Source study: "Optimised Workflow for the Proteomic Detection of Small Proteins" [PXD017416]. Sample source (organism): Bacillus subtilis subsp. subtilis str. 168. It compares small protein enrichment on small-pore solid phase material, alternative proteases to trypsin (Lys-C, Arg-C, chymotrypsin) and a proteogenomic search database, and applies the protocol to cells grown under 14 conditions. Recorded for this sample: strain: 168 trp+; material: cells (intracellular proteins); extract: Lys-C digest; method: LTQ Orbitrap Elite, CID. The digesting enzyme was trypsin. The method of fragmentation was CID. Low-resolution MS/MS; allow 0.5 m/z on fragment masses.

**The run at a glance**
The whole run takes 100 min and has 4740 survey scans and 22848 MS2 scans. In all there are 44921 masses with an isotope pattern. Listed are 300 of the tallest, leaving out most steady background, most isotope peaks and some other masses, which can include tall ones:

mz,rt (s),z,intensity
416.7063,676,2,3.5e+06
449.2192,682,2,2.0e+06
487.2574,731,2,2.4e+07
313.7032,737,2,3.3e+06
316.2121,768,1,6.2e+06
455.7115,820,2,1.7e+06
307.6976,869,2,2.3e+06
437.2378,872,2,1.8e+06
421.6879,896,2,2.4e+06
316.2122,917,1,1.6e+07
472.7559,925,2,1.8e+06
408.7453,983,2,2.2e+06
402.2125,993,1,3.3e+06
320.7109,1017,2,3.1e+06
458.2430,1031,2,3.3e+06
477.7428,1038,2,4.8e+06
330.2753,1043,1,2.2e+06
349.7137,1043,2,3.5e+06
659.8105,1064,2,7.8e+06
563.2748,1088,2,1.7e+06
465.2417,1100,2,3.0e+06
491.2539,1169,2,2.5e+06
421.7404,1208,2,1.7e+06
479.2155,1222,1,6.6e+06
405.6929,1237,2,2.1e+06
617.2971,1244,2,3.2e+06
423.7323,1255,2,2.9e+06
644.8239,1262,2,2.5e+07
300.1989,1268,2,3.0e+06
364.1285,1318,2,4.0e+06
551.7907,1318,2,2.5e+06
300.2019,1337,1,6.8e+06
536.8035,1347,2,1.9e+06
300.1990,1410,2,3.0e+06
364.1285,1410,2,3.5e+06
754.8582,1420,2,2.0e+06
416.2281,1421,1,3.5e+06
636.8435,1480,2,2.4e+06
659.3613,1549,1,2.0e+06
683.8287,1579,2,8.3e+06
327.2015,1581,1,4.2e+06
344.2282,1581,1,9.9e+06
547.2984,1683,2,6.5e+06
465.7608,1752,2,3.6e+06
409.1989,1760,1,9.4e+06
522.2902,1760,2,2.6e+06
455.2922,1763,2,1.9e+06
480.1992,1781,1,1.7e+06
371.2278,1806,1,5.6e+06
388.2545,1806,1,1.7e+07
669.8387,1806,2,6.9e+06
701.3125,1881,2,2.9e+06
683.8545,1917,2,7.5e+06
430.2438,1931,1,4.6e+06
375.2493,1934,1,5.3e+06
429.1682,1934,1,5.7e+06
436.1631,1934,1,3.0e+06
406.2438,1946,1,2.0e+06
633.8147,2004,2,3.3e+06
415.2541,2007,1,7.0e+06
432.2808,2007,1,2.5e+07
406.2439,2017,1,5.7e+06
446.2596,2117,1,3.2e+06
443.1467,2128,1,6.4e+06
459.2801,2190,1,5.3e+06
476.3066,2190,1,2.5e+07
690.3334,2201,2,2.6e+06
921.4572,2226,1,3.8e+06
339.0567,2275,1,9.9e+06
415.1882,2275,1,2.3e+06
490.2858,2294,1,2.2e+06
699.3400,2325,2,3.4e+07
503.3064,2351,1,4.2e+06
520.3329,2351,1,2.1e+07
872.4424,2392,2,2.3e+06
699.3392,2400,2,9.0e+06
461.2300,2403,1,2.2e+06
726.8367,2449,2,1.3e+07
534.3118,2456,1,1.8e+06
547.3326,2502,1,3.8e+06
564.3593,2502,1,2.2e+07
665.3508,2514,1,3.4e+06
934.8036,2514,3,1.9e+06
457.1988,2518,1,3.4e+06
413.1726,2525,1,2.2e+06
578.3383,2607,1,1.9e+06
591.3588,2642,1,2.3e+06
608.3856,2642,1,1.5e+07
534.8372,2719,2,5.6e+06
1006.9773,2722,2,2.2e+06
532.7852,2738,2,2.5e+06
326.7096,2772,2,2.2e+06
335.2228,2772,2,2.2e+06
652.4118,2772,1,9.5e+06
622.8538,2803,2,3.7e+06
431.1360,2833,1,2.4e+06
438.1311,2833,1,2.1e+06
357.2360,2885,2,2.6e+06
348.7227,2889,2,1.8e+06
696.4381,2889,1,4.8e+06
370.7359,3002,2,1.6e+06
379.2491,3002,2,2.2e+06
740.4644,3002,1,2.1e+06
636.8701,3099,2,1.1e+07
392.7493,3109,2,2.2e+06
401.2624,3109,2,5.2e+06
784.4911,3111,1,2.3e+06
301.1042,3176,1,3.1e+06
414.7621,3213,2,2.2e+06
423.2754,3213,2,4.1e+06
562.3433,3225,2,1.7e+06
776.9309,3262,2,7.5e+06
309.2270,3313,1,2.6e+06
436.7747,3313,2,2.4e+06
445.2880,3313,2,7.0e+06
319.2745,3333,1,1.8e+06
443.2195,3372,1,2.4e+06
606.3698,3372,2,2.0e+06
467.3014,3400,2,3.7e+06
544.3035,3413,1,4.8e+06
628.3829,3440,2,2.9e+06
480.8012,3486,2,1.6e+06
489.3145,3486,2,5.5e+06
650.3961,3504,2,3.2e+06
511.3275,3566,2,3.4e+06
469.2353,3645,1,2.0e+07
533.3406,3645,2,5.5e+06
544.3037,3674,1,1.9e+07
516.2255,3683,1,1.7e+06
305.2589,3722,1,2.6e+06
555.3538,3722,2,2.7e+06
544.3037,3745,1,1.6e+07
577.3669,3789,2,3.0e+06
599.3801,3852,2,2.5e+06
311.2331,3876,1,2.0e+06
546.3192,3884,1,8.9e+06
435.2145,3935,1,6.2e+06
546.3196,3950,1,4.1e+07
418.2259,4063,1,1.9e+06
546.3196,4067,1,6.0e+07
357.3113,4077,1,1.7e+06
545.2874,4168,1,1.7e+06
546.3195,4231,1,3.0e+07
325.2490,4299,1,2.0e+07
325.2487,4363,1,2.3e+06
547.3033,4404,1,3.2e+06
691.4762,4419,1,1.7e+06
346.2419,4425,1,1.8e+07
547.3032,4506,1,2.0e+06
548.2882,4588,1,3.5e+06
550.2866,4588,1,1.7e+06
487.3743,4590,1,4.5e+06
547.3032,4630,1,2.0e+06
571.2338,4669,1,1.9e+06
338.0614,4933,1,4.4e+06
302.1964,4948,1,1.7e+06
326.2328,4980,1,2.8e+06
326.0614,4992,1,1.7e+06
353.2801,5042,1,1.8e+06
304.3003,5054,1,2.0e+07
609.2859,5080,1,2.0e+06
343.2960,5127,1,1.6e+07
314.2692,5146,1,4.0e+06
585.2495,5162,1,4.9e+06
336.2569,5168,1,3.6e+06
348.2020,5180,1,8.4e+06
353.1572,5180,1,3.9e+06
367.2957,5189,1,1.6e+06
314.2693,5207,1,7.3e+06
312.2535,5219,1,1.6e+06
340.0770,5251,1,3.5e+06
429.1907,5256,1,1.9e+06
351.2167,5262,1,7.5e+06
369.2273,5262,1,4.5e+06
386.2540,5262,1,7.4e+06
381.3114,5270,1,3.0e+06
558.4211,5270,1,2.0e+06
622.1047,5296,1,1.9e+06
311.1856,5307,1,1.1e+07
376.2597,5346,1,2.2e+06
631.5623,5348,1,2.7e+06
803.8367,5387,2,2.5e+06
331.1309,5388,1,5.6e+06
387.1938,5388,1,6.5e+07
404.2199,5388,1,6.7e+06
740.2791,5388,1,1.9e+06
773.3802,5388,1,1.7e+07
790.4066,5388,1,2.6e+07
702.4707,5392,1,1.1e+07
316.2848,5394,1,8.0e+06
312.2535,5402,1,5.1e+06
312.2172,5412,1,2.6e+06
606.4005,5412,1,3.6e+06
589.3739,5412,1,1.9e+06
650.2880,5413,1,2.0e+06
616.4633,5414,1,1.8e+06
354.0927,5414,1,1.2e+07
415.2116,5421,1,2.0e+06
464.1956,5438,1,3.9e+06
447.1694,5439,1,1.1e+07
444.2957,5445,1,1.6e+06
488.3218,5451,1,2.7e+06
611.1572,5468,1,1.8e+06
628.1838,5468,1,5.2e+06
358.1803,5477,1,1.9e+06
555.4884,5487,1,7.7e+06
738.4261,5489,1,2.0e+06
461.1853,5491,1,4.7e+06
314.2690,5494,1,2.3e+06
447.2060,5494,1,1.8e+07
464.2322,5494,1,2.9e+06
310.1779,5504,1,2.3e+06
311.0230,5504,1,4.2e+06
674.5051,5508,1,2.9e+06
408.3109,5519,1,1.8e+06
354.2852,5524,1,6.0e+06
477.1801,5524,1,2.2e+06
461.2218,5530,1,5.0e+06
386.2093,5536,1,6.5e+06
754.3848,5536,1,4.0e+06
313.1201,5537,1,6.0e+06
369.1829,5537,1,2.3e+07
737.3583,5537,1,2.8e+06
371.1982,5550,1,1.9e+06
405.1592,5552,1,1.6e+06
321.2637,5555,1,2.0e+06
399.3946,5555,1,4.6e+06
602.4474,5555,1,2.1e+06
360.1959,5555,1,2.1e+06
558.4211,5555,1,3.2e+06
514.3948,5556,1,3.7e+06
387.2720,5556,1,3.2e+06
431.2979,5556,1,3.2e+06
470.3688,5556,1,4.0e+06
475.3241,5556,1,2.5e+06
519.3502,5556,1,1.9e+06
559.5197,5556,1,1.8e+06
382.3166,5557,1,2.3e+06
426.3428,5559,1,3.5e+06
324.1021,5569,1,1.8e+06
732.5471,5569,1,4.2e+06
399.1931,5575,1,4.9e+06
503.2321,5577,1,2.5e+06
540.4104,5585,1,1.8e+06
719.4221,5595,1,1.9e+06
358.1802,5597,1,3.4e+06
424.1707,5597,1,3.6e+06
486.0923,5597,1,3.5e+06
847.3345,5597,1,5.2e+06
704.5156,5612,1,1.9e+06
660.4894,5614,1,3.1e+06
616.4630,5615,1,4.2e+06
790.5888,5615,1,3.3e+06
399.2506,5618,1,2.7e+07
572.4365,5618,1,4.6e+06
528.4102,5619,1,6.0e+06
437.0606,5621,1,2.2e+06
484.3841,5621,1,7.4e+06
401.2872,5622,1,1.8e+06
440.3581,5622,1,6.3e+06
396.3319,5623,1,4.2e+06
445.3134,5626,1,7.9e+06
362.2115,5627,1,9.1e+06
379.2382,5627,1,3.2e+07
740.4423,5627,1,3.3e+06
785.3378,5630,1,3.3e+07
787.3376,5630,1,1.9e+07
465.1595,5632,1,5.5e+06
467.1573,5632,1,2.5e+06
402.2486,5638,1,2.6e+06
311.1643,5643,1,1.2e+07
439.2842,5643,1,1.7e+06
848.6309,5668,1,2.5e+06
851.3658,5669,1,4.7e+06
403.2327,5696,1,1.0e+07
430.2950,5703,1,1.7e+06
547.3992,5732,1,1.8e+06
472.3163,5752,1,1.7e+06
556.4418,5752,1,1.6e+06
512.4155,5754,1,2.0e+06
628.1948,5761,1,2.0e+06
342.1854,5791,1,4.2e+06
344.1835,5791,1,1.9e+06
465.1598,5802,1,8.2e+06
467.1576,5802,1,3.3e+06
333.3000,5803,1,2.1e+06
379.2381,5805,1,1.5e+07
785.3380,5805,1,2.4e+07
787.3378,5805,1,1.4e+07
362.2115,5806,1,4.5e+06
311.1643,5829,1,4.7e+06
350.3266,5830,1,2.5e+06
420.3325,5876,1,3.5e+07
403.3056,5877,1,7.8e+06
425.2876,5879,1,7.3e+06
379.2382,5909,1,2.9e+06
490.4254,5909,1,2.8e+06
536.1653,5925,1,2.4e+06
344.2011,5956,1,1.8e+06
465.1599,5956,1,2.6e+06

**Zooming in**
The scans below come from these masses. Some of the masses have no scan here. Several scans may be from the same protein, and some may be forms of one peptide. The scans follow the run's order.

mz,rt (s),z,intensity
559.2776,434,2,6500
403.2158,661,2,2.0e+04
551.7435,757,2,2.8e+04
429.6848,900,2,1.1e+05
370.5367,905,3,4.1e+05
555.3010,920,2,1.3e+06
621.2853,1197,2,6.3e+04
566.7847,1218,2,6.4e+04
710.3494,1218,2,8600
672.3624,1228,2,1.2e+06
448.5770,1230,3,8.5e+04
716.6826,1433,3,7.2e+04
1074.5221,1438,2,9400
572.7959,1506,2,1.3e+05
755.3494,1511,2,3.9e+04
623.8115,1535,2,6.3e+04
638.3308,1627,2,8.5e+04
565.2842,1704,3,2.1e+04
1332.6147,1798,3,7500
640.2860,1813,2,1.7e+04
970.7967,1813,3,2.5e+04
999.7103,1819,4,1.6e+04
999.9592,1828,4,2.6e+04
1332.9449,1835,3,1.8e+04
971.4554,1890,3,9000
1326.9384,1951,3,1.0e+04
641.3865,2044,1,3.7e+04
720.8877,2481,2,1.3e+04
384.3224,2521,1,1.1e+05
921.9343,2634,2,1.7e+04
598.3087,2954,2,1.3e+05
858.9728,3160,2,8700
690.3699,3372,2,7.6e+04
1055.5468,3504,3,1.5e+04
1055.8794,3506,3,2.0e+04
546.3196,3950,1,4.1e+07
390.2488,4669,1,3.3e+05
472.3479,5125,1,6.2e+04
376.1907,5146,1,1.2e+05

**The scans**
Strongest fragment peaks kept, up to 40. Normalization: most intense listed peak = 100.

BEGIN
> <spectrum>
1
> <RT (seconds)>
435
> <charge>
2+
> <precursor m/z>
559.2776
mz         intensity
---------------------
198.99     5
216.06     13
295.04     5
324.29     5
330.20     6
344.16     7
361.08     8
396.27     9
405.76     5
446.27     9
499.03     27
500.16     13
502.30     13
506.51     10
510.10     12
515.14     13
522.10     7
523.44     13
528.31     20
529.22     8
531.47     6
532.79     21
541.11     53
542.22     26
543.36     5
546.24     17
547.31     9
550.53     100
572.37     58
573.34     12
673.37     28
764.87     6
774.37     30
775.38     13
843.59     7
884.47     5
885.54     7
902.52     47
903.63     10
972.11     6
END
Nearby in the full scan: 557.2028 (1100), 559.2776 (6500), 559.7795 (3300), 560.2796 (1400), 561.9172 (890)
Assignment: SQQTTPAEQK (0.99)
Protein: Uncharacterized protein YxjG (yxjG, P42318)
Fragment ions: 198.99 [b(2)-NH3] | 216.06 [b(2)] | 344.16 [b(3)] | 528.31 [b(5)-H2O] | 546.24 [b(5)] | 550.53 [precursor-H2O^2] | 572.37 [y(5)] | 573.34 [y(5) iso1] | 673.37 [y(6)] | 774.37 [y(7)] | 775.38 [y(7) iso1] | 884.47 [y(8)-H2O] | 885.54 [y(8)-NH3] | 902.52 [y(8)] | 903.63 [y(8) iso1]

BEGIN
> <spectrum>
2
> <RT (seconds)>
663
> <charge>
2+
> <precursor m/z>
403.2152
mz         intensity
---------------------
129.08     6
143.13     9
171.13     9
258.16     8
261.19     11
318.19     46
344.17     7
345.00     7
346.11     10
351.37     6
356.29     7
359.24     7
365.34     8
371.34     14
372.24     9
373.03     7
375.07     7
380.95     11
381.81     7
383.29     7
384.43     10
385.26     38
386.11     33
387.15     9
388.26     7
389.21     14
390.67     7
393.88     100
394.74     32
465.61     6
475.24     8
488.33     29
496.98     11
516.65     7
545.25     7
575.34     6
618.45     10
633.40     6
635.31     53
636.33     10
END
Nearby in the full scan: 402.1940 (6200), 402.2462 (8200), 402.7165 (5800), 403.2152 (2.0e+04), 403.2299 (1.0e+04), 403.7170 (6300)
Assignment: GLM(+15.99)VQNK (0.99)
Protein: Major biofilm matrix component (tasA, P54507)
Fragment ions: 129.08 [y(1)-H2O] | 143.13 [a(2)] | 171.13 [b(2)] | 261.19 [y(2)] | 318.19 [b(3)] | 389.21 [y(3)] | 393.88 [precursor-H2O^2] | 488.33 [y(4)] | 545.25 [b(5)] | 635.31 [y(5)] | 636.33 [y(5) iso1]

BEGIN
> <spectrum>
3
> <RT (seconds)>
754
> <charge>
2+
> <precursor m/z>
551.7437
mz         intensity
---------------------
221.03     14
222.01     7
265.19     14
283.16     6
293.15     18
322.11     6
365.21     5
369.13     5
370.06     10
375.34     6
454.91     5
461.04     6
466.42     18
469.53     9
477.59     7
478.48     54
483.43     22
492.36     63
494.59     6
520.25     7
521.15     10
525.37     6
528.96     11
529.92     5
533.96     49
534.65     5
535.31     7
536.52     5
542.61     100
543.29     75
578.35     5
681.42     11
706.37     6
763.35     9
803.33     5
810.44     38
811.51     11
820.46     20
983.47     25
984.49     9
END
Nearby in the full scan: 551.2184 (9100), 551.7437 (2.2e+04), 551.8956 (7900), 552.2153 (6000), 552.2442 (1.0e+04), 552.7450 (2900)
Assignment: YEERQGGYT (0.99)
Protein: Large ribosomal subunit protein bL17 (rplQ, P20277)
Fragment ions: 265.19 [a(2) or y(2)-H2O] | 283.16 [y(2)] | 293.15 [b(2)] | 322.11 [y(3)-H2O] | 483.43 [b(8)-H2O^2] | 492.36 [b(8)^2] | 525.37 [y(5)] | 542.61 [precursor-H2O^2] | 578.35 [b(4)] | 681.42 [y(6)] | 706.37 [b(5)] | 763.35 [b(6)] | 803.33 [b(7)-NH3] | 810.44 [y(7)] | 811.51 [y(7) iso1] | 820.46 [b(7)] | 983.47 [b(8)] | 984.49 [b(8) iso1]

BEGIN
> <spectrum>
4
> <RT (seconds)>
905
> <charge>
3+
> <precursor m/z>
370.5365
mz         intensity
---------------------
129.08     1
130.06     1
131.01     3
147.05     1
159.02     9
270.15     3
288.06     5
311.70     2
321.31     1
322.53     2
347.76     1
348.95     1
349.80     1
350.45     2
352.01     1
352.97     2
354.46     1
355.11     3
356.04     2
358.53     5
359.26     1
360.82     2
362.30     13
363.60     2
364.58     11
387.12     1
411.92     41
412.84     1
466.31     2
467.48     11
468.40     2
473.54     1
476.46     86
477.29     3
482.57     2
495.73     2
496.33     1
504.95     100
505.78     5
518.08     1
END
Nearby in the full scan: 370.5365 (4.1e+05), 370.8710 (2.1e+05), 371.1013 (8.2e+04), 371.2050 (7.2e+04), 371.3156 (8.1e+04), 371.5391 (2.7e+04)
Assignment: TGEVTRVGYK (0.99)
Protein: Large ribosomal subunit protein uL24 (rplX, P0CI78)
Fragment ions: 131.01 [a(2)] | 159.02 [b(2)] | 270.15 [b(3)-H2O] | 288.06 [b(3)] | 311.70 [y(5)^2] | 362.30 [y(6)^2] | 364.58 [precursor-H2O^3] | 411.92 [y(7)^2] | 467.48 [y(8)-H2O^2] | 476.46 [y(8)^2] | 504.95 [y(9)^2]

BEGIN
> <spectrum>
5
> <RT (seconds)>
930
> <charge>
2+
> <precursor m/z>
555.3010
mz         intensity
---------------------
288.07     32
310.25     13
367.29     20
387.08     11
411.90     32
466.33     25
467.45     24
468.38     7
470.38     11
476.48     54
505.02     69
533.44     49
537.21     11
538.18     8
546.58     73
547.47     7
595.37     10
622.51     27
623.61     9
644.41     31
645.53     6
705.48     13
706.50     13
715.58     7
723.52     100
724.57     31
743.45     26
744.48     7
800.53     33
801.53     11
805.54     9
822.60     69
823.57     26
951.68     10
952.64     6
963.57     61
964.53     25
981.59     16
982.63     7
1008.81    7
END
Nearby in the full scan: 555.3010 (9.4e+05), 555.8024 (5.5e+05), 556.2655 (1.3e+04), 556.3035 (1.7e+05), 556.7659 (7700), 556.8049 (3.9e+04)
The same neutral mass as scan 4, at another charge and at about the same time. Shared peaks include that scan's b(3), y(7)^2, y(8)^2 and y(9)^2.
Assignment: TGEVTRVGYK (0.99)
Protein: Large ribosomal subunit protein uL24 (rplX, P0CI78)
Fragment ions: 288.07 [b(3)] | 310.25 [y(2)] | 367.29 [y(3)] | 411.90 [y(7)^2] | 466.33 [y(4)] | 470.38 [b(5)-H2O] | 476.48 [y(8)^2] | 505.02 [y(9)^2] | 546.58 [precursor-H2O^2] | 622.51 [y(5)] | 623.61 [y(5) iso1] | 644.41 [b(6)] | 645.53 [b(6) iso1] | 705.48 [y(6)-H2O] | 706.50 [y(6)-NH3] | 715.58 [a(7)] | 723.52 [y(6)] | 724.57 [y(6) iso1] | 743.45 [b(7)] | 744.48 [b(7) iso1] | 800.53 [b(8)] | 801.53 [b(8) iso1] | 805.54 [y(7)-NH3] | 822.60 [y(7)] | 823.57 [y(7) iso1] | 951.68 [y(8)] | 952.64 [y(8) iso1] | 963.57 [b(9)] | 964.53 [b(9) iso1] | 1008.81 [y(9)]

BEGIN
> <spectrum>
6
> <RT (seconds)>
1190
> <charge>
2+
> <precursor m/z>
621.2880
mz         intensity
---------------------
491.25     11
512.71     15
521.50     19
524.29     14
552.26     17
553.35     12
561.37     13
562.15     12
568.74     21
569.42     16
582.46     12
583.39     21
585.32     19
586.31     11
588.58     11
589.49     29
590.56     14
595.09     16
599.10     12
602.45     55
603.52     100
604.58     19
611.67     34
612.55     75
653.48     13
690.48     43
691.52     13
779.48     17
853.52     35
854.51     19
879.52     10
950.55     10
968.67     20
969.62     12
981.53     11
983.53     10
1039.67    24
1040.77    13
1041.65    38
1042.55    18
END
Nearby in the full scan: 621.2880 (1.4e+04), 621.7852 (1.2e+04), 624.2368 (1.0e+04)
Assignment: SDADYTTNLNK (0.99)
Protein: ABC transporter guanosine-binding protein NupN (nupN, O05252)
Fragment ions: 552.26 [b(5)] | 589.49 [y(5)] | 590.56 [y(5) iso1] | 612.55 [precursor-H2O^2] | 653.48 [b(6)] | 690.48 [y(6)] | 691.52 [y(6) iso1] | 853.52 [y(7)] | 854.51 [y(7) iso1] | 950.55 [y(8)-H2O] | 968.67 [y(8)] | 969.62 [y(8) iso1] | 981.53 [b(9)] | 1039.67 [y(9)] | 1040.77 [y(9) iso1]

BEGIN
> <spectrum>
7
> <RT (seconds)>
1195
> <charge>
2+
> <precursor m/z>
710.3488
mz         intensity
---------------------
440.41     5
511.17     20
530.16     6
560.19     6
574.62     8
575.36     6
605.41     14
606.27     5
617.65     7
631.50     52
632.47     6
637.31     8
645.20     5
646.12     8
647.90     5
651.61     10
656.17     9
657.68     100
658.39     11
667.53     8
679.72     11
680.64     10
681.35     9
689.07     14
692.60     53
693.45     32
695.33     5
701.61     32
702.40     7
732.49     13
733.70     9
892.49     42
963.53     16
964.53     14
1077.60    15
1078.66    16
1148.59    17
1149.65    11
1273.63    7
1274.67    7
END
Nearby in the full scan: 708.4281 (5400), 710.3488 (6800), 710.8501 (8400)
Assignment: no confident match

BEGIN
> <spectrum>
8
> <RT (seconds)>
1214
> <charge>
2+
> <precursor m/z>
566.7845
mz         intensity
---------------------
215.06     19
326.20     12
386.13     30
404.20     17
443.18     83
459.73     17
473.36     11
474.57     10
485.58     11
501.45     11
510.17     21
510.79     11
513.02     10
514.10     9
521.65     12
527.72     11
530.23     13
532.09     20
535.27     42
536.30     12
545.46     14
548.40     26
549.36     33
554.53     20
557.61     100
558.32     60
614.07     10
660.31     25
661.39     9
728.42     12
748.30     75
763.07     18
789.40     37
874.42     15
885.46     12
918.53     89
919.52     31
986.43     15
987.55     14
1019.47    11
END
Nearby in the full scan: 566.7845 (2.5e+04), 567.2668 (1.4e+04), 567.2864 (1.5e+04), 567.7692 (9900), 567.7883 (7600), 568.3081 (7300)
Assignment: LTEEQQWAK (0.99)
Protein: Uncharacterized protein YxjG (yxjG, P42318) (or a close relative)
Fragment ions: 215.06 [b(2)] | 326.20 [b(3)-H2O] | 386.13 [y(3)-H2O or y(6)-H2O^2] | 404.20 [y(3)] | 459.73 [y(7)^2] | 510.17 [y(8)^2] | 557.61 [precursor-H2O^2] | 660.31 [y(5)] | 661.39 [y(5) iso1] | 789.40 [y(6)] | 918.53 [y(7)] | 919.52 [y(7) iso1] | 986.43 [b(8)] | 1019.47 [y(8)]

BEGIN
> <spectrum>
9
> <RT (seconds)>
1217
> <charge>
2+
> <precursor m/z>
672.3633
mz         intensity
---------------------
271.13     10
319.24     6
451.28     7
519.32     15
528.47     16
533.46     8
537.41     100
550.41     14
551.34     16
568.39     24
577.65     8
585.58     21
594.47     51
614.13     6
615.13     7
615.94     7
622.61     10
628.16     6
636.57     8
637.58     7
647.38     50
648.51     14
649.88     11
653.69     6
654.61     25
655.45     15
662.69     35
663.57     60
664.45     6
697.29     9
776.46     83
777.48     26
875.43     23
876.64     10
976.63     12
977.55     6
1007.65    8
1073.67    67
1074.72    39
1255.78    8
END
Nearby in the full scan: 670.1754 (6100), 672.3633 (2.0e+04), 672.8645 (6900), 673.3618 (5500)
Assignment: VGNPTVEGATVTAK (0.99)
Protein: Large ribosomal subunit protein bL21 (rplU, P26908)
Fragment ions: 271.13 [b(3)] | 319.24 [y(3)] | 451.28 [b(5)-H2O] | 519.32 [y(5)] | 528.47 [y(11)-H2O^2] | 537.41 [y(11)^2] | 550.41 [b(6)-H2O] | 551.34 [b(6)-NH3] | 568.39 [b(6)] | 585.58 [y(12)-H2O^2] | 594.47 [y(12)^2] | 647.38 [y(7)] | 648.51 [y(7) iso1] | 663.57 [precursor-H2O^2] | 697.29 [b(7)] | 776.46 [y(8)] | 777.48 [y(8) iso1] | 875.43 [y(9)] | 976.63 [y(10)] | 977.55 [y(10) iso1] | 1007.65 [b(11)-H2O] | 1073.67 [y(11)] | 1074.72 [y(11) iso1]

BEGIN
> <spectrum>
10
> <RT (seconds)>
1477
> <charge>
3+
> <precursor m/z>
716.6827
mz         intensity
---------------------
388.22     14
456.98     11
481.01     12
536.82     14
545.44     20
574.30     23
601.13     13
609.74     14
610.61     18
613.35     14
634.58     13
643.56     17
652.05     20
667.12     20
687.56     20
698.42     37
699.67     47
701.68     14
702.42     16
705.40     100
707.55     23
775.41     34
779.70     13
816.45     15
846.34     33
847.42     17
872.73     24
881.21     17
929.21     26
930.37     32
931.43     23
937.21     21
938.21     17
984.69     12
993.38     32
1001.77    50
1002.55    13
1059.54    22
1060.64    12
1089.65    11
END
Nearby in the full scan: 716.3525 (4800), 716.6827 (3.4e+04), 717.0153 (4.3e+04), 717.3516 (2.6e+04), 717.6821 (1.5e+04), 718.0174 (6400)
Assignment: YIRNEVANEENNQDALQK (0.99)
Protein: Large ribosomal subunit protein bL17 (rplQ, P20277)
Fragment ions: 388.22 [y(3)] | 481.01 [b(8)^2] | 545.44 [b(9)^2] | 574.30 [y(5)] | 609.74 [b(10)^2] | 652.05 [y(11)^2] | 667.12 [b(11)^2] | 687.56 [y(12)^2] | 702.42 [y(6)] | 775.41 [b(6)] | 816.45 [y(7)] | 846.34 [b(7)] | 847.42 [b(7) iso1] | 881.21 [b(15)^2] | 930.37 [y(8)] | 931.43 [y(8) iso1] | 993.38 [y(17)^2] | 1001.77 [b(17)^2] | 1059.54 [y(9)] | 1060.64 [y(9) iso1] | 1089.65 [b(9)]

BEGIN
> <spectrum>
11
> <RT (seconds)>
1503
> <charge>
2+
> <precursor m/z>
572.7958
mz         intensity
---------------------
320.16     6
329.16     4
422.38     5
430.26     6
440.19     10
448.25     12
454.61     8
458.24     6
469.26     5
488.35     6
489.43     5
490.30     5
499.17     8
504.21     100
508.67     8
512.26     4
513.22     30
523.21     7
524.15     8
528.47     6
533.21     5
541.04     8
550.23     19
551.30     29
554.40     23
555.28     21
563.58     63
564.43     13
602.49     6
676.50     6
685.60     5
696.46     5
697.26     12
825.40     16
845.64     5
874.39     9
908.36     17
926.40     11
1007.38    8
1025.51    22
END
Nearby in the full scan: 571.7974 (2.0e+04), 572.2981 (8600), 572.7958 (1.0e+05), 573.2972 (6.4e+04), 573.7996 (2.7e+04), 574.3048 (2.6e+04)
Against scan 9, the neutral mass is about 199.13 Da lighter. Shared peaks include that scan's b(7). Moved by the same mass: that scan's y(5) to 320.16 (y(3) here), y(7) to 448.25 (y(5) here), y(11) to 874.39 (y(9) here).
Assignment: VGNPTVEGATVT (0.99)
Protein: Large ribosomal subunit protein bL21 (rplU, P26908)
Fragment ions: 320.16 [y(3)] | 430.26 [y(5)-H2O] | 448.25 [y(5)] | 469.26 [b(5)] | 550.23 [b(6)-H2O] | 551.30 [b(6)-NH3] | 563.58 [precursor-H2O^2] | 697.26 [b(7)] | 825.40 [b(9)] | 874.39 [y(9)] | 908.36 [b(10)-H2O] | 926.40 [b(10)] | 1025.51 [b(11)]

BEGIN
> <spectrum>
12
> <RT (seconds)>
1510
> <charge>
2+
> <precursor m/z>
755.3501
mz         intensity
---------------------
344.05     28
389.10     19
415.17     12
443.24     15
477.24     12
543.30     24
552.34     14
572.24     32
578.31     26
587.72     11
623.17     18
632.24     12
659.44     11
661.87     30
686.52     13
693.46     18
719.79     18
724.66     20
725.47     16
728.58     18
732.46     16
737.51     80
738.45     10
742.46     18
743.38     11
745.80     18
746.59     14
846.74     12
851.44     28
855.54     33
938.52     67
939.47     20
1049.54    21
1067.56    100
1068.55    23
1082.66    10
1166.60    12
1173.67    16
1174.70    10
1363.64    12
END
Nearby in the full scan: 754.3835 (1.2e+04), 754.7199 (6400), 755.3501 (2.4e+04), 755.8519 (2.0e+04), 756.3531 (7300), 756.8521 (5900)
Assignment: DLN(+0.98)VESTGDTSAATK (0.95)
Protein: Large ribosomal subunit protein uL18 (rplR, P46899)
Fragment ions: 344.05 [b(3)] | 415.17 [a(4)] | 443.24 [b(4)] | 477.24 [y(5)] | 572.24 [b(5)] | 578.31 [y(6)] | 659.44 [b(6)] | 693.46 [y(7)] | 732.46 [y(8)-H2O or a(7)] | 851.44 [y(9)] | 938.52 [y(10)] | 939.47 [y(10) iso1] | 1049.54 [y(11)-H2O] | 1067.56 [y(11)] | 1068.55 [y(11) iso1] | 1166.60 [y(12)] | 1363.64 [b(14)]

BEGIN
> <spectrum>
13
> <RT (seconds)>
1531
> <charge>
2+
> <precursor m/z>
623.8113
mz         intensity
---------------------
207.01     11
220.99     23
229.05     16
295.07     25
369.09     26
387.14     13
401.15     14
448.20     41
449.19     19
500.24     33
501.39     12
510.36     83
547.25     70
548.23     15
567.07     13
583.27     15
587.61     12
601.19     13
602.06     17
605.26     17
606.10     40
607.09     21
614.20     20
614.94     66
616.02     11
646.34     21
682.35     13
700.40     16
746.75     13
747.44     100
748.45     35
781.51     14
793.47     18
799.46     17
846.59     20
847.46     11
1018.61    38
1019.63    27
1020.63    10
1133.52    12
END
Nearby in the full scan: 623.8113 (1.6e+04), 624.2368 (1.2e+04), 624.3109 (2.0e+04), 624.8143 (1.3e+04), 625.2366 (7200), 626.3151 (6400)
Assignment: IDGDVTVVN(+0.98)GEK (0.90)
Protein: Anti-sigma-W factor RsiW (rsiW, Q45588)
Fragment ions: 229.05 [b(2)] | 401.15 [b(4)] | 448.20 [y(4)] | 500.24 [b(5)] | 501.39 [b(5) iso1] | 547.25 [y(5)] | 548.23 [y(5) iso1] | 583.27 [b(6)-H2O] | 601.19 [b(6)] | 614.94 [precursor-H2O^2] | 646.34 [y(6)] | 682.35 [b(7)-H2O] | 700.40 [b(7)] | 747.44 [y(7)] | 748.45 [y(7) iso1] | 781.51 [b(8)-H2O] | 799.46 [b(8)] | 846.59 [y(8)] | 847.46 [y(8) iso1] | 1018.61 [y(10)] | 1019.63 [y(10) iso1] | 1133.52 [y(11)]

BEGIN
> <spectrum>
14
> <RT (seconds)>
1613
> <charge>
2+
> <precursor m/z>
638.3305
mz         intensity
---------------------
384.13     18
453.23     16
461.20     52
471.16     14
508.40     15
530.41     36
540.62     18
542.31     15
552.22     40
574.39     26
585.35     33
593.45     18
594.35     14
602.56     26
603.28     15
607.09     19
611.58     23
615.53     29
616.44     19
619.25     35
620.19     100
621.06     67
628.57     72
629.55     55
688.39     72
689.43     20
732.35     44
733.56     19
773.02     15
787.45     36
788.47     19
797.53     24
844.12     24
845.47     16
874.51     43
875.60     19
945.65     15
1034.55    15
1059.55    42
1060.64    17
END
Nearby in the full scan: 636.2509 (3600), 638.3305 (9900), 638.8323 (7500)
Assignment: ENSASVNLSNLK (0.98)
Protein: Major biofilm matrix component (tasA, P54507)
Fragment ions: 384.13 [b(4)-H2O] | 461.20 [y(4)] | 471.16 [b(5)-H2O] | 574.39 [y(5)] | 688.39 [y(6)] | 689.43 [y(6) iso1] | 787.45 [y(7)] | 788.47 [y(7) iso1] | 874.51 [y(8)] | 875.60 [y(8) iso1] | 945.65 [y(9)]

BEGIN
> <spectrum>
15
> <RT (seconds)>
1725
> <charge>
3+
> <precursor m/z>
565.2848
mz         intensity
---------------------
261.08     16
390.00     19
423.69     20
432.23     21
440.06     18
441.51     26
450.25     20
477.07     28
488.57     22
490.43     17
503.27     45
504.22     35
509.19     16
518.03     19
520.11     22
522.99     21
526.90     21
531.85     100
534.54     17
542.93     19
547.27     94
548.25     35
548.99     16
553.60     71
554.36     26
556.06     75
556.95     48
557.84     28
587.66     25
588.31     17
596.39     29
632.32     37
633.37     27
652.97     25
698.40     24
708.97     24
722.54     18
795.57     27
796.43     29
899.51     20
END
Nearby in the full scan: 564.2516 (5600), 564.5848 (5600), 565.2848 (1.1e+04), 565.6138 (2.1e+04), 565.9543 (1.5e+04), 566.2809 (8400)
Assignment: VRALEESNYELE(+57.02)GK (0.30); else VRALEESNYELEGK(+57.02) (0.05)
Positional isomers that this scan does not fully resolve.
Protein: Keratin, type I cytoskeletal 10 (KRT10, P13645, Homo sapiens) (or a close relative), a common contaminant, if the peptide is right
Fragment ions (top candidate): 450.25 [b(8)^2] | 503.27 [y(4)] | 522.99 [b(9)-H2O^2] | 531.85 [b(9)^2] | 596.39 [b(10)^2] | 632.32 [y(5)] | 652.97 [b(11)^2] | 698.40 [b(6)] | 795.57 [y(6)] | 899.51 [b(8)]

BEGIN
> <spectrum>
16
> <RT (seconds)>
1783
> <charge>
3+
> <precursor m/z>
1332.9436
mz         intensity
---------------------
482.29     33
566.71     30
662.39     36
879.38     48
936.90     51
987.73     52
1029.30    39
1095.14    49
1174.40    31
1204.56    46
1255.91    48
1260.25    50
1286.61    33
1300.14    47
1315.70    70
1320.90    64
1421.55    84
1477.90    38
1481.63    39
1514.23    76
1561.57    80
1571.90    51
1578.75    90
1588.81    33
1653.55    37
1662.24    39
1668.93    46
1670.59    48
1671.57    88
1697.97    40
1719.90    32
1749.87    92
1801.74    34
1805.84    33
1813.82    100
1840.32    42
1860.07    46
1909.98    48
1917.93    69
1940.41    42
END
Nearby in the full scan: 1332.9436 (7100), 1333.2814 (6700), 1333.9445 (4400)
Assignment: QNQQSAGQQGQFGTEFASETDAQQ(+0.98)VRQQNQSAEQNK (0.20); else QNQQSAGQQGQFGTEFASETDAQ(+0.98)QVRQQNQSAEQNK (0.20); else QNQQSAGQQGQFGTEFASETDAQQVRQQNQSAEQN(+0.98)K (0.10); else QNQQSAGQQGQFGTEFASETDAQQVRQQN(+0.98)QSAEQNK (0.10)
Positional isomers that this scan does not fully resolve.
Protein: Small, acid-soluble spore protein gamma-type (sspE, P07784), if the peptide is right
Fragment ions (top candidate): 936.90 [y(16)^2] | 987.73 [y(17)^2] | 1174.40 [y(10)] | 1204.56 [y(21)^2] | 1421.55 [y(25)^2] | 1514.23 [y(27)^2] | 1670.59 [y(30)^2] | 1749.87 [y(32)^2] | 1813.82 [y(33)^2]

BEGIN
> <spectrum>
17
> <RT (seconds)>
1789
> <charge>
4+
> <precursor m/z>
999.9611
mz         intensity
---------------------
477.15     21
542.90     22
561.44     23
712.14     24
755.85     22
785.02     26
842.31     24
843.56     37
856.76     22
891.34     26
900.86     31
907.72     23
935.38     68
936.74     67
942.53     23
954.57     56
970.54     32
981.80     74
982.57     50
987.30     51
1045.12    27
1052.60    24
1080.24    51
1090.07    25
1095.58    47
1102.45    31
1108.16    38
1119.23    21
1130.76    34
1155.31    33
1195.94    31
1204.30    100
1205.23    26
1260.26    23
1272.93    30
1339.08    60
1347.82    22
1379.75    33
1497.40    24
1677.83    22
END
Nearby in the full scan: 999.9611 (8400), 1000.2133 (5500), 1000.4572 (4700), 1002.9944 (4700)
Assignment: QNQQSAGQQGQFGTEFASETDAQQVRQQNQSAEQNK selected as M+1 (0.65)
Protein: Small, acid-soluble spore protein gamma-type (sspE, P07784), if the peptide is right
Fragment ions: 842.31 [b(8)] | 843.56 [y(14)^2] | 936.74 [y(16)^2] | 970.54 [b(9)] | 987.30 [y(17)^2] | 1130.76 [y(20)^2] | 1204.30 [y(21)^2] | 1347.82 [y(24)^2]

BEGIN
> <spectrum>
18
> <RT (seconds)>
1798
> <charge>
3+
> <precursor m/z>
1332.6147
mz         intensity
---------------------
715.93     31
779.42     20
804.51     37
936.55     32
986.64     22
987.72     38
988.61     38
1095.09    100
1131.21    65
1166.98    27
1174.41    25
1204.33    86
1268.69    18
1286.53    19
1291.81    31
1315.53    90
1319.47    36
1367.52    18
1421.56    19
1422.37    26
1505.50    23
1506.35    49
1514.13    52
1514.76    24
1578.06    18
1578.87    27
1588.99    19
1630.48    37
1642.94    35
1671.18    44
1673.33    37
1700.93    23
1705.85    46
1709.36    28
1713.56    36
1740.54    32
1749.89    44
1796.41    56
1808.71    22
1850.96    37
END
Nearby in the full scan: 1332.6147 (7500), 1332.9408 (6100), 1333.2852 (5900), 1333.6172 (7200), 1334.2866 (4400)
Assignment: QNQQSAGQQGQFGTEFASETDAQQVRQQNQSAEQNK (0.90)
Protein: Small, acid-soluble spore protein gamma-type (sspE, P07784)
Fragment ions: 779.42 [y(13)^2] | 804.51 [y(7)] | 936.55 [y(16)^2] | 1095.09 [y(19)^2 or y(29)^3] | 1166.98 [y(32)^3] | 1174.41 [y(10)] | 1204.33 [y(21)^2] | 1268.69 [y(22)^2] | 1319.47 [y(23)^2] | 1421.56 [y(25)^2] | 1514.13 [y(27)^2] | 1578.06 [y(28)^2] | 1705.85 [y(31)^2]

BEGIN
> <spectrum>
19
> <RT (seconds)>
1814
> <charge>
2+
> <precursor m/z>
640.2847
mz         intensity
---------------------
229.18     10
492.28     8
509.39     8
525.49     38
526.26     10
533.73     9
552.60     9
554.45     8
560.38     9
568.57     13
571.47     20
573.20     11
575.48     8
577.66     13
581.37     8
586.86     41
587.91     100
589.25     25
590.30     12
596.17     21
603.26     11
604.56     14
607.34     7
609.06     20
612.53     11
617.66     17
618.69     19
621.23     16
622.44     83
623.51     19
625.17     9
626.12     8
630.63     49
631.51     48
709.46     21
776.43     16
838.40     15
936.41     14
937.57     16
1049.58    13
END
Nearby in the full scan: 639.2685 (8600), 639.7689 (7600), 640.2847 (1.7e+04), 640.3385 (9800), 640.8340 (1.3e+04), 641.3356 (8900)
Assignment: DLNVESTGDTSAA (0.65)
Protein: Large ribosomal subunit protein uL18 (rplR, P46899), if the peptide is right
Fragment ions: 229.18 [b(2)] | 554.45 [b(5)-NH3] | 571.47 [b(5)] | 622.44 [y(7)] | 623.51 [y(7) iso1] | 709.46 [y(8)] | 838.40 [y(9)] | 937.57 [y(10)]

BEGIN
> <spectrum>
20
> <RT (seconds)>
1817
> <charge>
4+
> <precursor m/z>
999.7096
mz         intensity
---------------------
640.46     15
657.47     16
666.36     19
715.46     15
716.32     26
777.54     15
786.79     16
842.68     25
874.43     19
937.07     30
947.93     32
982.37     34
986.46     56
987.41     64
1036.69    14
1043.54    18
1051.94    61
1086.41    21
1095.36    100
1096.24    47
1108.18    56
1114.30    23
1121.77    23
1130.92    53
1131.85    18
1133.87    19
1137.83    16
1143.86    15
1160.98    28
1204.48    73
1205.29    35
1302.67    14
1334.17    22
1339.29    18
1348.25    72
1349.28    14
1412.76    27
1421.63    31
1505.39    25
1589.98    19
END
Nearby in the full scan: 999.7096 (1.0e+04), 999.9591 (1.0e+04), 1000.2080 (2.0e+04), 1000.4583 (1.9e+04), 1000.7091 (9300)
Assignment: QNQQSAGQQGQFGTEFASETDAQQVRQQNQSAEQNK (0.90)
Protein: Small, acid-soluble spore protein gamma-type (sspE, P07784)
Fragment ions: 657.47 [b(6)] | 715.46 [y(12)^2] | 947.93 [b(18)^2 or y(25)^3] | 1051.94 [y(18)^2] | 1095.36 [y(19)^2] | 1121.77 [y(20)-H2O^2] | 1130.92 [y(20)^2] | 1137.83 [y(31)^3] | 1204.48 [y(21)^2] | 1302.67 [b(12)] | 1421.63 [y(25)^2]

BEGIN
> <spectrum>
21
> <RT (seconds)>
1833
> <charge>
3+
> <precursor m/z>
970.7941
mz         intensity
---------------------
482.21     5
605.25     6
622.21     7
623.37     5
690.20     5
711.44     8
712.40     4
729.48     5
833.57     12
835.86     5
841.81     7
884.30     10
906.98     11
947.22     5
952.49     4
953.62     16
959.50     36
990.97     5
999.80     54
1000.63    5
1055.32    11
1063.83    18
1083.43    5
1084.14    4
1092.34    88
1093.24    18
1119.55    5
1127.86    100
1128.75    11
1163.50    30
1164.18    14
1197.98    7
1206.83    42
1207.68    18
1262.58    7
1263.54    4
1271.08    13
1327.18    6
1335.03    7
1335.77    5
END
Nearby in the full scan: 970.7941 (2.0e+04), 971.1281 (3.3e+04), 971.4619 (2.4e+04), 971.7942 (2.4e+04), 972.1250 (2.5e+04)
Assignment: QNQQSAAGQGQFGTEFASETNAQQVRK (0.90)
Protein: Small, acid-soluble spore protein gamma-type (sspE, P07784)
Fragment ions: 482.21 [b(4)-NH3] | 605.25 [y(16)^3] | 729.48 [y(6)] | 833.57 [y(15)^2] | 884.30 [y(25)-H2O^3] | 906.98 [y(16)^2] | 952.49 [b(10)-H2O] | 999.80 [y(18)^2] | 1055.32 [y(19)-NH3^2 or y(9)-H2O] | 1063.83 [y(19)^2] | 1092.34 [y(20)^2] | 1127.86 [y(21)^2] | 1163.50 [y(22)^2] | 1206.83 [y(23)^2] | 1271.08 [y(24)^2]

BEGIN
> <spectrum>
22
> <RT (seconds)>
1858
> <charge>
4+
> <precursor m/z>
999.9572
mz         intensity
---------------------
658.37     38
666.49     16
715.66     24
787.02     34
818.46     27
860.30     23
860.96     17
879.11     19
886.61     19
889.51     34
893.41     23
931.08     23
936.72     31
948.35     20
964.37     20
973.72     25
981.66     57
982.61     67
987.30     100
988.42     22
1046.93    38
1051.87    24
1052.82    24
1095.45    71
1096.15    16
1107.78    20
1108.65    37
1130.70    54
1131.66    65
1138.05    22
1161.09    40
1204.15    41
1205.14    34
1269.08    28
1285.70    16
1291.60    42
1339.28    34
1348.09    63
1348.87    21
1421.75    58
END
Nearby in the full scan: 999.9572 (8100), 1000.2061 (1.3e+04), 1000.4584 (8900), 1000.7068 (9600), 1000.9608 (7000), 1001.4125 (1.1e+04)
Assignment: QNQQSAGQQGQFGTEFASETDAQQVRQQN(+0.98)QSAEQNK (0.15); else QNQQSAGQQGQFGTEFASETDAQQVRQ(+0.98)QNQSAEQNK (0.10); else QNQQSAGQQGQFGTEFASETDAQQVRQQ(+0.98)NQSAEQNK (0.10); else QNQQSAGQQGQFGTEFASETDAQQVRQQNQ(+0.98)SAEQNK (0.10)
Positional isomers that this scan does not fully resolve.
Protein: Small, acid-soluble spore protein gamma-type (sspE, P07784), if the peptide is right
Fragment ions (top candidate): 666.49 [y(11)^2] | 948.35 [y(25)^3 or b(18)^2] | 1051.87 [y(18)^2] | 1095.45 [y(19)^2 or y(29)^3] | 1138.05 [y(31)^3] | 1269.08 [y(22)^2] | 1285.70 [b(12)-NH3] | 1348.09 [y(24)^2] | 1421.75 [y(25)^2]

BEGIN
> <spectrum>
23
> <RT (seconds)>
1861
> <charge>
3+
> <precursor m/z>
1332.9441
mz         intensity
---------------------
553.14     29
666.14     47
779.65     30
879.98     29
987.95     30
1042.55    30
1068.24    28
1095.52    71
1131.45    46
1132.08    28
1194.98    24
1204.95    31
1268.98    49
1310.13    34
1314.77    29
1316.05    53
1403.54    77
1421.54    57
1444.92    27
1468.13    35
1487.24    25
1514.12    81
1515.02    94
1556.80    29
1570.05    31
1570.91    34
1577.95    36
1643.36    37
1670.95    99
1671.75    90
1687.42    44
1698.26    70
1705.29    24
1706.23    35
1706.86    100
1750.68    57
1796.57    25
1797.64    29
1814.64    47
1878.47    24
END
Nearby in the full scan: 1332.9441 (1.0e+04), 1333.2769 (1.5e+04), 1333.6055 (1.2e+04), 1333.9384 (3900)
Assignment: QNQQSAGQQGQFGTEFASETDAQQVRQQNQSAEQN(+0.98)K (0.10); else QNQQSAGQQGQFGTEFASETDAQQVRQQN(+0.98)QSAEQNK (0.10); else QNQQSAGQQGQFGTEFASETDAQQVRQQNQ(+0.98)SAEQNK (0.10); else QNQQSAGQQGQFGTEFASETDAQ(+0.98)QVRQQNQSAEQNK (0.10)
Positional isomers that this scan does not fully resolve.
Protein: Small, acid-soluble spore protein gamma-type (sspE, P07784), if the peptide is right
Fragment ions (top candidate): 1095.52 [y(19)^2] | 1131.45 [y(20)^2] | 1132.08 [y(31)-H2O^3] | 1204.95 [y(21)^2] | 1268.98 [y(22)^2] | 1314.77 [y(11)-NH3] | 1421.54 [y(25)^2] | 1514.12 [y(27)^2] | 1577.95 [y(28)^2] | 1670.95 [y(30)^2] | 1706.23 [y(31)^2]

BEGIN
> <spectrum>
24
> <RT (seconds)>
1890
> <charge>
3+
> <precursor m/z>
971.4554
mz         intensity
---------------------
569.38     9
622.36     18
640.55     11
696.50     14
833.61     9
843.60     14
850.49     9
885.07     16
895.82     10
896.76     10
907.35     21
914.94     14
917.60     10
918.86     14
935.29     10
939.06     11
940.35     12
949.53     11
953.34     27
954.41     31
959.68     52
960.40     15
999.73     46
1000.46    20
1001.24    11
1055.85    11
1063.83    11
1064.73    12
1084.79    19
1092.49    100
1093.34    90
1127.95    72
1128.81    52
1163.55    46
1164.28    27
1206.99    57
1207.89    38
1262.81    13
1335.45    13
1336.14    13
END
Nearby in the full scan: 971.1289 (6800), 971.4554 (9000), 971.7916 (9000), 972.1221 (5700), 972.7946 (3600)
Assignment: QNQQSAAGQ(+0.98)GQFGTEFASETNAQQVRK selected as M+1 (0.25)
Protein: Small, acid-soluble spore protein gamma-type (sspE, P07784), if the peptide is right
Fragment ions: 833.61 [y(15)^2] | 843.60 [y(7)] | 907.35 [y(16)^2] | 953.34 [b(10)-H2O] | 954.41 [b(10)-NH3] | 999.73 [y(18)^2] | 1063.83 [y(19)^2] | 1127.95 [y(21)^2 or b(22)^2] | 1163.55 [y(22)^2] | 1206.99 [y(23)^2] | 1335.45 [y(25)^2]

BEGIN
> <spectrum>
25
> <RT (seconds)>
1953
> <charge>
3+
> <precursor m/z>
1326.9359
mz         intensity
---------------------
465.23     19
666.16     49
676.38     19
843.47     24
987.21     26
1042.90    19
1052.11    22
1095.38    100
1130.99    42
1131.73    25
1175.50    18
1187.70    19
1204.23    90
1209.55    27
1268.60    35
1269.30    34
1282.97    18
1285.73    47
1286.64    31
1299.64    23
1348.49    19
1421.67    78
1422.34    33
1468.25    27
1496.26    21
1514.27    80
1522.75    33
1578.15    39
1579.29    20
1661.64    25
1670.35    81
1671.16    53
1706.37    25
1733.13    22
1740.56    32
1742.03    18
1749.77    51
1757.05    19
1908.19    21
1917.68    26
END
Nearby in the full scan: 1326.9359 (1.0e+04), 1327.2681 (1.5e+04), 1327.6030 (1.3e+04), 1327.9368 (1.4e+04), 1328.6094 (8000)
Compared with scan 20, this peptide measures about 17.02 Da lighter. Recurring here: scan 20's y(19)^2, y(20)^2 and y(21)^2. Moved by the same mass: scan 20's b(12) to 1285.73.
Assignment: (-17.03)-QNQQSAGQQGQFGTEFASETDAQQVRQQNQSAEQNK (0.90)
Protein: Small, acid-soluble spore protein gamma-type (sspE, P07784)
Fragment ions: 465.23 [b(4)-NH3] | 666.16 [y(11)^2] | 676.38 [y(6)] | 843.47 [y(14)^2] | 987.21 [y(17)^2] | 1042.90 [y(18)-H2O^2 or y(18)-NH3^2] | 1095.38 [y(19)^2] | 1130.99 [y(20)^2] | 1131.73 [y(31)-H2O^3] | 1204.23 [y(21)^2] | 1209.55 [y(33)^3] | 1268.60 [y(22)^2] | 1285.73 [b(12)] | 1286.64 [b(12) iso1] | 1578.15 [y(28)^2] | 1661.64 [y(30)-H2O^2 or y(30)-NH3^2] | 1670.35 [y(30)^2] | 1749.77 [y(32)^2] | 1757.05 [y(15)] | 1908.19 [b(35)-H2O^2 or b(35)-NH3^2]

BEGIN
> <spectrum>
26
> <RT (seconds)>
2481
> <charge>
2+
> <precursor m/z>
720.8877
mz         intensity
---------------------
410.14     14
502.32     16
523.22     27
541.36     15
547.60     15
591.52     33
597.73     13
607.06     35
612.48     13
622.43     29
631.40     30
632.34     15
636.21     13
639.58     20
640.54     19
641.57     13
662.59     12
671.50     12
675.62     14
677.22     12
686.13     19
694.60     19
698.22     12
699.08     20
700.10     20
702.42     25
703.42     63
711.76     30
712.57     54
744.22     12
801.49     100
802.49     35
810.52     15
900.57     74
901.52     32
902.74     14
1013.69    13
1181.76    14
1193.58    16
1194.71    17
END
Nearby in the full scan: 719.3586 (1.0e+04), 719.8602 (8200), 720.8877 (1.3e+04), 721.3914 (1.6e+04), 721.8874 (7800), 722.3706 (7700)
Assignment: SN(+0.98)GPALVGIELQNK (0.95)
Protein: L-threonine dehydratase biosynthetic IlvA (ilvA, P37946)
Fragment ions: 410.14 [b(5)-H2O] | 502.32 [y(4)] | 523.22 [b(6)-H2O] | 541.36 [b(6)] | 591.52 [y(11)^2] | 622.43 [b(7)-H2O] | 631.40 [y(5)] | 632.34 [y(5) iso1] | 801.49 [y(7)] | 802.49 [y(7) iso1] | 810.52 [b(9)] | 900.57 [y(8)] | 901.52 [y(8) iso1] | 1013.69 [y(9)] | 1181.76 [y(11)]

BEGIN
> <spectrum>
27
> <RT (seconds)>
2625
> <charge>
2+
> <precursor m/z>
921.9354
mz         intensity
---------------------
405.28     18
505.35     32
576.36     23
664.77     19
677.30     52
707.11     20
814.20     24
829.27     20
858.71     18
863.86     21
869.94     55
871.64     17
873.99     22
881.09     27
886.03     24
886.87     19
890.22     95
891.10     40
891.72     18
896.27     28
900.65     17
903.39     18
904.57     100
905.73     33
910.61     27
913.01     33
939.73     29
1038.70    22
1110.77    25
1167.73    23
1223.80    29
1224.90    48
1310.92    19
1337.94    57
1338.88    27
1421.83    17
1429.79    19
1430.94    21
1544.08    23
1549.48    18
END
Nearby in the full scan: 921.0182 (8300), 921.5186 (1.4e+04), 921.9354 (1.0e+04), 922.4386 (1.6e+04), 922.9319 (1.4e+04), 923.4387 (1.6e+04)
Assignment: TPTDFDQVQM(+15.99)EIQFK (0.99)
Protein: Major biofilm matrix component (tasA, P54507)
Fragment ions: 405.28 [y(3)-NH3] | 677.30 [b(6)] | 814.20 [y(13)-H2O^2] | 871.64 [y(14)^2] | 904.57 [b(8)] | 905.73 [b(8) iso1] | 913.01 [precursor-H2O^2] | 939.73 [y(7)] | 1038.70 [y(8)] | 1421.83 [b(12)] | 1544.08 [y(12)]

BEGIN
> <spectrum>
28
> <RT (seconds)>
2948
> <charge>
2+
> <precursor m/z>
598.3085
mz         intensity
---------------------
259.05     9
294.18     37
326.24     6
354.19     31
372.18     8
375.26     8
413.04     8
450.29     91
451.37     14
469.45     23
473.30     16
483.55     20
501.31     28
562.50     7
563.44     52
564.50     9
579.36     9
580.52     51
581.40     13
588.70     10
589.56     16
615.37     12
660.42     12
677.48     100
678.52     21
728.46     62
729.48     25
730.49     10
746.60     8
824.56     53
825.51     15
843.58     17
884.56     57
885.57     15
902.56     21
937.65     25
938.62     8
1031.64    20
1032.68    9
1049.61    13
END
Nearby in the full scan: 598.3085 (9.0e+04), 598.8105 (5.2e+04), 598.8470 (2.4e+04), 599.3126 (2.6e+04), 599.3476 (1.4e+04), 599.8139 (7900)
Assignment: EELFNLRFQ (0.99)
Protein: Large ribosomal subunit protein uL29 (rpmC, P12873)
Fragment ions: 259.05 [b(2)] | 294.18 [y(2)] | 354.19 [b(3)-H2O] | 372.18 [b(3)] | 413.04 [y(6)^2] | 450.29 [y(3)] | 451.37 [y(3) iso1] | 469.45 [y(7)^2] | 501.31 [b(4)-H2O] | 563.44 [y(4)] | 564.50 [y(4) iso1] | 589.56 [precursor-H2O^2] | 615.37 [b(5)-H2O] | 660.42 [y(5)-NH3] | 677.48 [y(5)] | 678.52 [y(5) iso1] | 728.46 [b(6)-H2O] | 746.60 [b(6)] | 824.56 [y(6)] | 825.51 [y(6) iso1] | 884.56 [b(7)-H2O] | 902.56 [b(7)] | 937.65 [y(7)] | 938.62 [y(7) iso1] | 1031.64 [b(8)-H2O] | 1032.68 [b(8)-H2O iso1] | 1049.61 [b(8)]

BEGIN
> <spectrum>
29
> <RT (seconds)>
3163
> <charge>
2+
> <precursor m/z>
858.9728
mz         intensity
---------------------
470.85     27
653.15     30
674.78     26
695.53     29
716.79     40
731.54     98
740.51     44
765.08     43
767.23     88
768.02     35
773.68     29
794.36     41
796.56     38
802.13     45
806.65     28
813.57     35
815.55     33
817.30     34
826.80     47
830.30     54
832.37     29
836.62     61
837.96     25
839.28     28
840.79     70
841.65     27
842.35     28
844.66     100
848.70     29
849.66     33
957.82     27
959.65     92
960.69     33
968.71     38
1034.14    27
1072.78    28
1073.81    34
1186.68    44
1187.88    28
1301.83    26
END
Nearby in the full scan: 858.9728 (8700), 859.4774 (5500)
Assignment: STLNDNLDLGSLTIIK (0.99)
Protein: ESX secretion system protein YueB (yueB, O32101)
Fragment ions: 674.78 [y(6)] | 731.54 [y(7)] | 740.51 [b(7)-H2O] | 765.08 [y(14)^2] | 806.65 [y(15)-H2O^2] | 815.55 [y(15)^2] | 844.66 [y(8)] | 959.65 [y(9)] | 960.69 [y(9) iso1] | 1072.78 [y(10)] | 1186.68 [y(11)] | 1187.88 [y(11) iso1] | 1301.83 [y(12)]

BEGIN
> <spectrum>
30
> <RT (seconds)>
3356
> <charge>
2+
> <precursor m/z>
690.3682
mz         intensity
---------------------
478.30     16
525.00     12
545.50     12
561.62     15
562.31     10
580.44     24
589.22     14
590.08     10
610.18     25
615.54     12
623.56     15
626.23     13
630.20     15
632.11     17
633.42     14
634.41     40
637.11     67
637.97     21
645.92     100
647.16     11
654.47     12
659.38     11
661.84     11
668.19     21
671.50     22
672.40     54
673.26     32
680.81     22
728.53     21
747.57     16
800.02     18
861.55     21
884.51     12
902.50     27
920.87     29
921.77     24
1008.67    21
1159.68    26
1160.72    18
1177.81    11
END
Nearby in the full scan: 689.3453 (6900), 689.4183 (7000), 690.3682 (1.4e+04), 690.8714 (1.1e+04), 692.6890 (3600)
Compared with scan 28, this peptide measures about 184.12 Da heavier. Recurring here: scan 28's b(7). Moved by the same mass: that scan's y(2) to 478.30 (y(4) here), y(3) to 634.41 (y(5) here), y(4) to 747.57 (y(6) here), y(5) to 861.55 (y(7) here), y(6) to 1008.67 (y(8) here).
Assignment: EELFNLRFQLA (0.99)
Protein: Large ribosomal subunit protein uL29 (rpmC, P12873)
Fragment ions: 478.30 [y(4)] | 561.62 [y(9)^2] | 633.42 [b(5)] | 634.41 [y(5)] | 645.92 [b(10)^2] | 747.57 [y(6)] | 861.55 [y(7)] | 884.51 [b(7)-H2O] | 902.50 [b(7)] | 1008.67 [y(8)] | 1159.68 [b(9)-H2O] | 1160.72 [b(9)-H2O iso1]

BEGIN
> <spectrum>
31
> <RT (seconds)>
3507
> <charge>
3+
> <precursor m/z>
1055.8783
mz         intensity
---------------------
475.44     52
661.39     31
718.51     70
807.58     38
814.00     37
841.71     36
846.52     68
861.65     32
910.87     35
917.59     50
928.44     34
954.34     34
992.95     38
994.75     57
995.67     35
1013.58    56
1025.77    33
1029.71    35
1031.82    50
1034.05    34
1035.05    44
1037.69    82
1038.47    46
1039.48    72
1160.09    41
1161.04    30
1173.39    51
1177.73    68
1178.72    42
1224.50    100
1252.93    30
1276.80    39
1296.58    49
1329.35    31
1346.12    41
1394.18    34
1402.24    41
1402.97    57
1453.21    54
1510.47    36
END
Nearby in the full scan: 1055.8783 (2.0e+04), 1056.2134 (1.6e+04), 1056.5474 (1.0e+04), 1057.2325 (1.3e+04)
Assignment: QQTKIELIASENFVSEAVMEAQGSVLTNK selected as M+1 (0.80); else QQTKIELIASEN(+0.98)FVSEAVMEAQGSVLTNK (0.05)
Either deamidation, or the instrument picked a heavier isotope.
Protein: Serine hydroxymethyltransferase (glyA, P39148)
Fragment ions (top candidate): 475.44 [y(4)] | 661.39 [y(6)] | 718.51 [y(7)] | 841.71 [b(7)] | 846.52 [y(8)] | 917.59 [y(9)] | 994.75 [b(18)^2] | 1025.77 [b(9)] | 1160.09 [b(21)^2] | 1177.73 [y(11)] | 1178.72 [y(11) iso1] | 1224.50 [b(22)^2] | 1252.93 [b(23)^2] | 1276.80 [y(12)] | 1296.58 [b(24)^2] | 1346.12 [b(25)^2] | 1402.24 [b(26)^2] | 1453.21 [b(27)^2]

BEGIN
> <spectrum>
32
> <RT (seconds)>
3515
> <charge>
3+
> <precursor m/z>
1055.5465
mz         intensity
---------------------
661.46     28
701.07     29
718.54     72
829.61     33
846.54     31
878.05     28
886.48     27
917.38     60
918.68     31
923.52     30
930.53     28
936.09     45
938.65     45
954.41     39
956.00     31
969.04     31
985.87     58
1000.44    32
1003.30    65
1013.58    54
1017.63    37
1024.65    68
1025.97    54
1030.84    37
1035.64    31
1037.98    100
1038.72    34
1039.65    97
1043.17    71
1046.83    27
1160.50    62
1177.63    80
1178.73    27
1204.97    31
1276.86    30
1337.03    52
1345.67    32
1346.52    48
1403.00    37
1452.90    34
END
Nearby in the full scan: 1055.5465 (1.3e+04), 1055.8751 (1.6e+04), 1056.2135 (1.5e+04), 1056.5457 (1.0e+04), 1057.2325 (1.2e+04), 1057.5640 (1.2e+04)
Assignment: QQTKIELIASENFVSEAVMEAQGSVLTNK (0.90)
Protein: Serine hydroxymethyltransferase (glyA, P39148)
Fragment ions: 661.46 [y(6)] | 718.54 [y(7)] | 846.54 [y(8)] | 917.38 [y(9)] | 930.53 [y(26)-H2O^3] | 954.41 [b(8)] | 1046.83 [y(10)] | 1177.63 [y(11)] | 1178.73 [y(11) iso1] | 1276.86 [y(12)] | 1345.67 [b(25)^2] | 1452.90 [b(27)^2]

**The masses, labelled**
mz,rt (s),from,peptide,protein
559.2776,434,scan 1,SQQTTPAEQK,yxjG
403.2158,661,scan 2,GLM(+15.99)VQNK,tasA
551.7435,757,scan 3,YEERQGGYT,rplQ
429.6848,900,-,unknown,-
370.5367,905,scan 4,TGEVTRVGYK,rplX
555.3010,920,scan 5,TGEVTRVGYK,rplX
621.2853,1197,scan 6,SDADYTTNLNK,nupN
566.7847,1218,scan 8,LTEEQQWAK,yxjG (or a close relative)
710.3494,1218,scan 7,unknown,-
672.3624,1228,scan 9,VGNPTVEGATVTAK,rplU
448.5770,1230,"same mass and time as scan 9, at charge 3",VGNPTVEGATVTAK,rplU
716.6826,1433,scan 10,YIRNEVANEENNQDALQK,rplQ
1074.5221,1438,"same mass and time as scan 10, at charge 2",YIRNEVANEENNQDALQK,rplQ
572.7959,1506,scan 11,VGNPTVEGATVT,rplU
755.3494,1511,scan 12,DLN(+0.98)VESTGDTSAATK,rplR
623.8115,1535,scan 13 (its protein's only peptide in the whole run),IDGDVTVVN(+0.98)GEK,rsiW (rests on one peptide)
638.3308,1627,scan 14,ENSASVNLSNLK,tasA
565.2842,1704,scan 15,VRALEESNYELE(+57.02)GK (only a guess),"KRT10 of Homo sapiens (or a close relative), a contaminant, if the peptide is right"
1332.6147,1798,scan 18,QNQQSAGQQGQFGTEFASETDAQQVRQQNQSAEQNK,sspE
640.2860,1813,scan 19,DLNVESTGDTSAA (uncertain),"rplR, if the peptide is right"
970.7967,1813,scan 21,QNQQSAAGQGQFGTEFASETNAQQVRK,sspE
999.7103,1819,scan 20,QNQQSAGQQGQFGTEFASETDAQQVRQQNQSAEQNK,sspE
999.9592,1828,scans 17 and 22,QNQQSAGQQGQFGTEFASETDAQQVRQQNQSAEQNK selected as M+1 (uncertain),"sspE, if the peptide is right"
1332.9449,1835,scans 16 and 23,QNQQSAGQQGQFGTEFASETDAQQ(+0.98)VRQQNQSAEQNK (only a guess),"sspE, if the peptide is right"
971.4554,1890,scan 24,QNQQSAAGQ(+0.98)GQFGTEFASETNAQQVRK selected as M+1 (only a guess),"sspE, if the peptide is right"
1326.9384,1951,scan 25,(-17.03)-QNQQSAGQQGQFGTEFASETDAQQVRQQNQSAEQNK,sspE
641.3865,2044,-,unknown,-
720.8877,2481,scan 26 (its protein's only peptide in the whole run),SN(+0.98)GPALVGIELQNK,ilvA (rests on one peptide)
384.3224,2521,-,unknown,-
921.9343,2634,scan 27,TPTDFDQVQM(+15.99)EIQFK,tasA
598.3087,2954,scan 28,EELFNLRFQ,rpmC
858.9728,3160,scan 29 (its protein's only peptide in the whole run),STLNDNLDLGSLTIIK,yueB (rests on one peptide)
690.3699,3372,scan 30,EELFNLRFQLA,rpmC
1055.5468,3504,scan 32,QQTKIELIASENFVSEAVMEAQGSVLTNK,glyA
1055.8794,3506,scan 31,QQTKIELIASENFVSEAVMEAQGSVLTNK selected as M+1 (uncertain),glyA
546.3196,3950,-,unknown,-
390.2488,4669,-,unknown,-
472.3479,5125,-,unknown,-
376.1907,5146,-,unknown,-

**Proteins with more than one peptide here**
- Scans 1 and 8: 2 peptides of Uncharacterized protein YxjG (yxjG, P42318). These scans cover residues 2-11 and 357-365 of its 378 residues. 1 of the peptides could also come from a close relative.
- Scans 2, 14 and 27: 3 peptides of Major biofilm matrix component (tasA, P54507). These scans cover residues 50-61, 187-201 and 210-216 of its 261 residues.
- Scans 3 and 10: 2 peptides of Large ribosomal subunit protein bL17 (rplQ, P20277). These scans cover residues 65-82 and 91-99 of its 120 residues.
- Scans 9 and 11: 2 peptides of Large ribosomal subunit protein bL21 (rplU, P26908). These scans cover residues 48-61 of its 102 residues.
- Scans 18, 20, 21 and 25: 2 peptides of Small, acid-soluble spore protein gamma-type (sspE, P07784). These scans cover residues 18-80 of its 84 residues. Scans 16, 17, 22, 23 and 24 may belong here too.
- Scans 28 and 30: 2 peptides of Large ribosomal subunit protein uL29 (rpmC, P12873). These scans cover residues 23-33 of its 66 residues.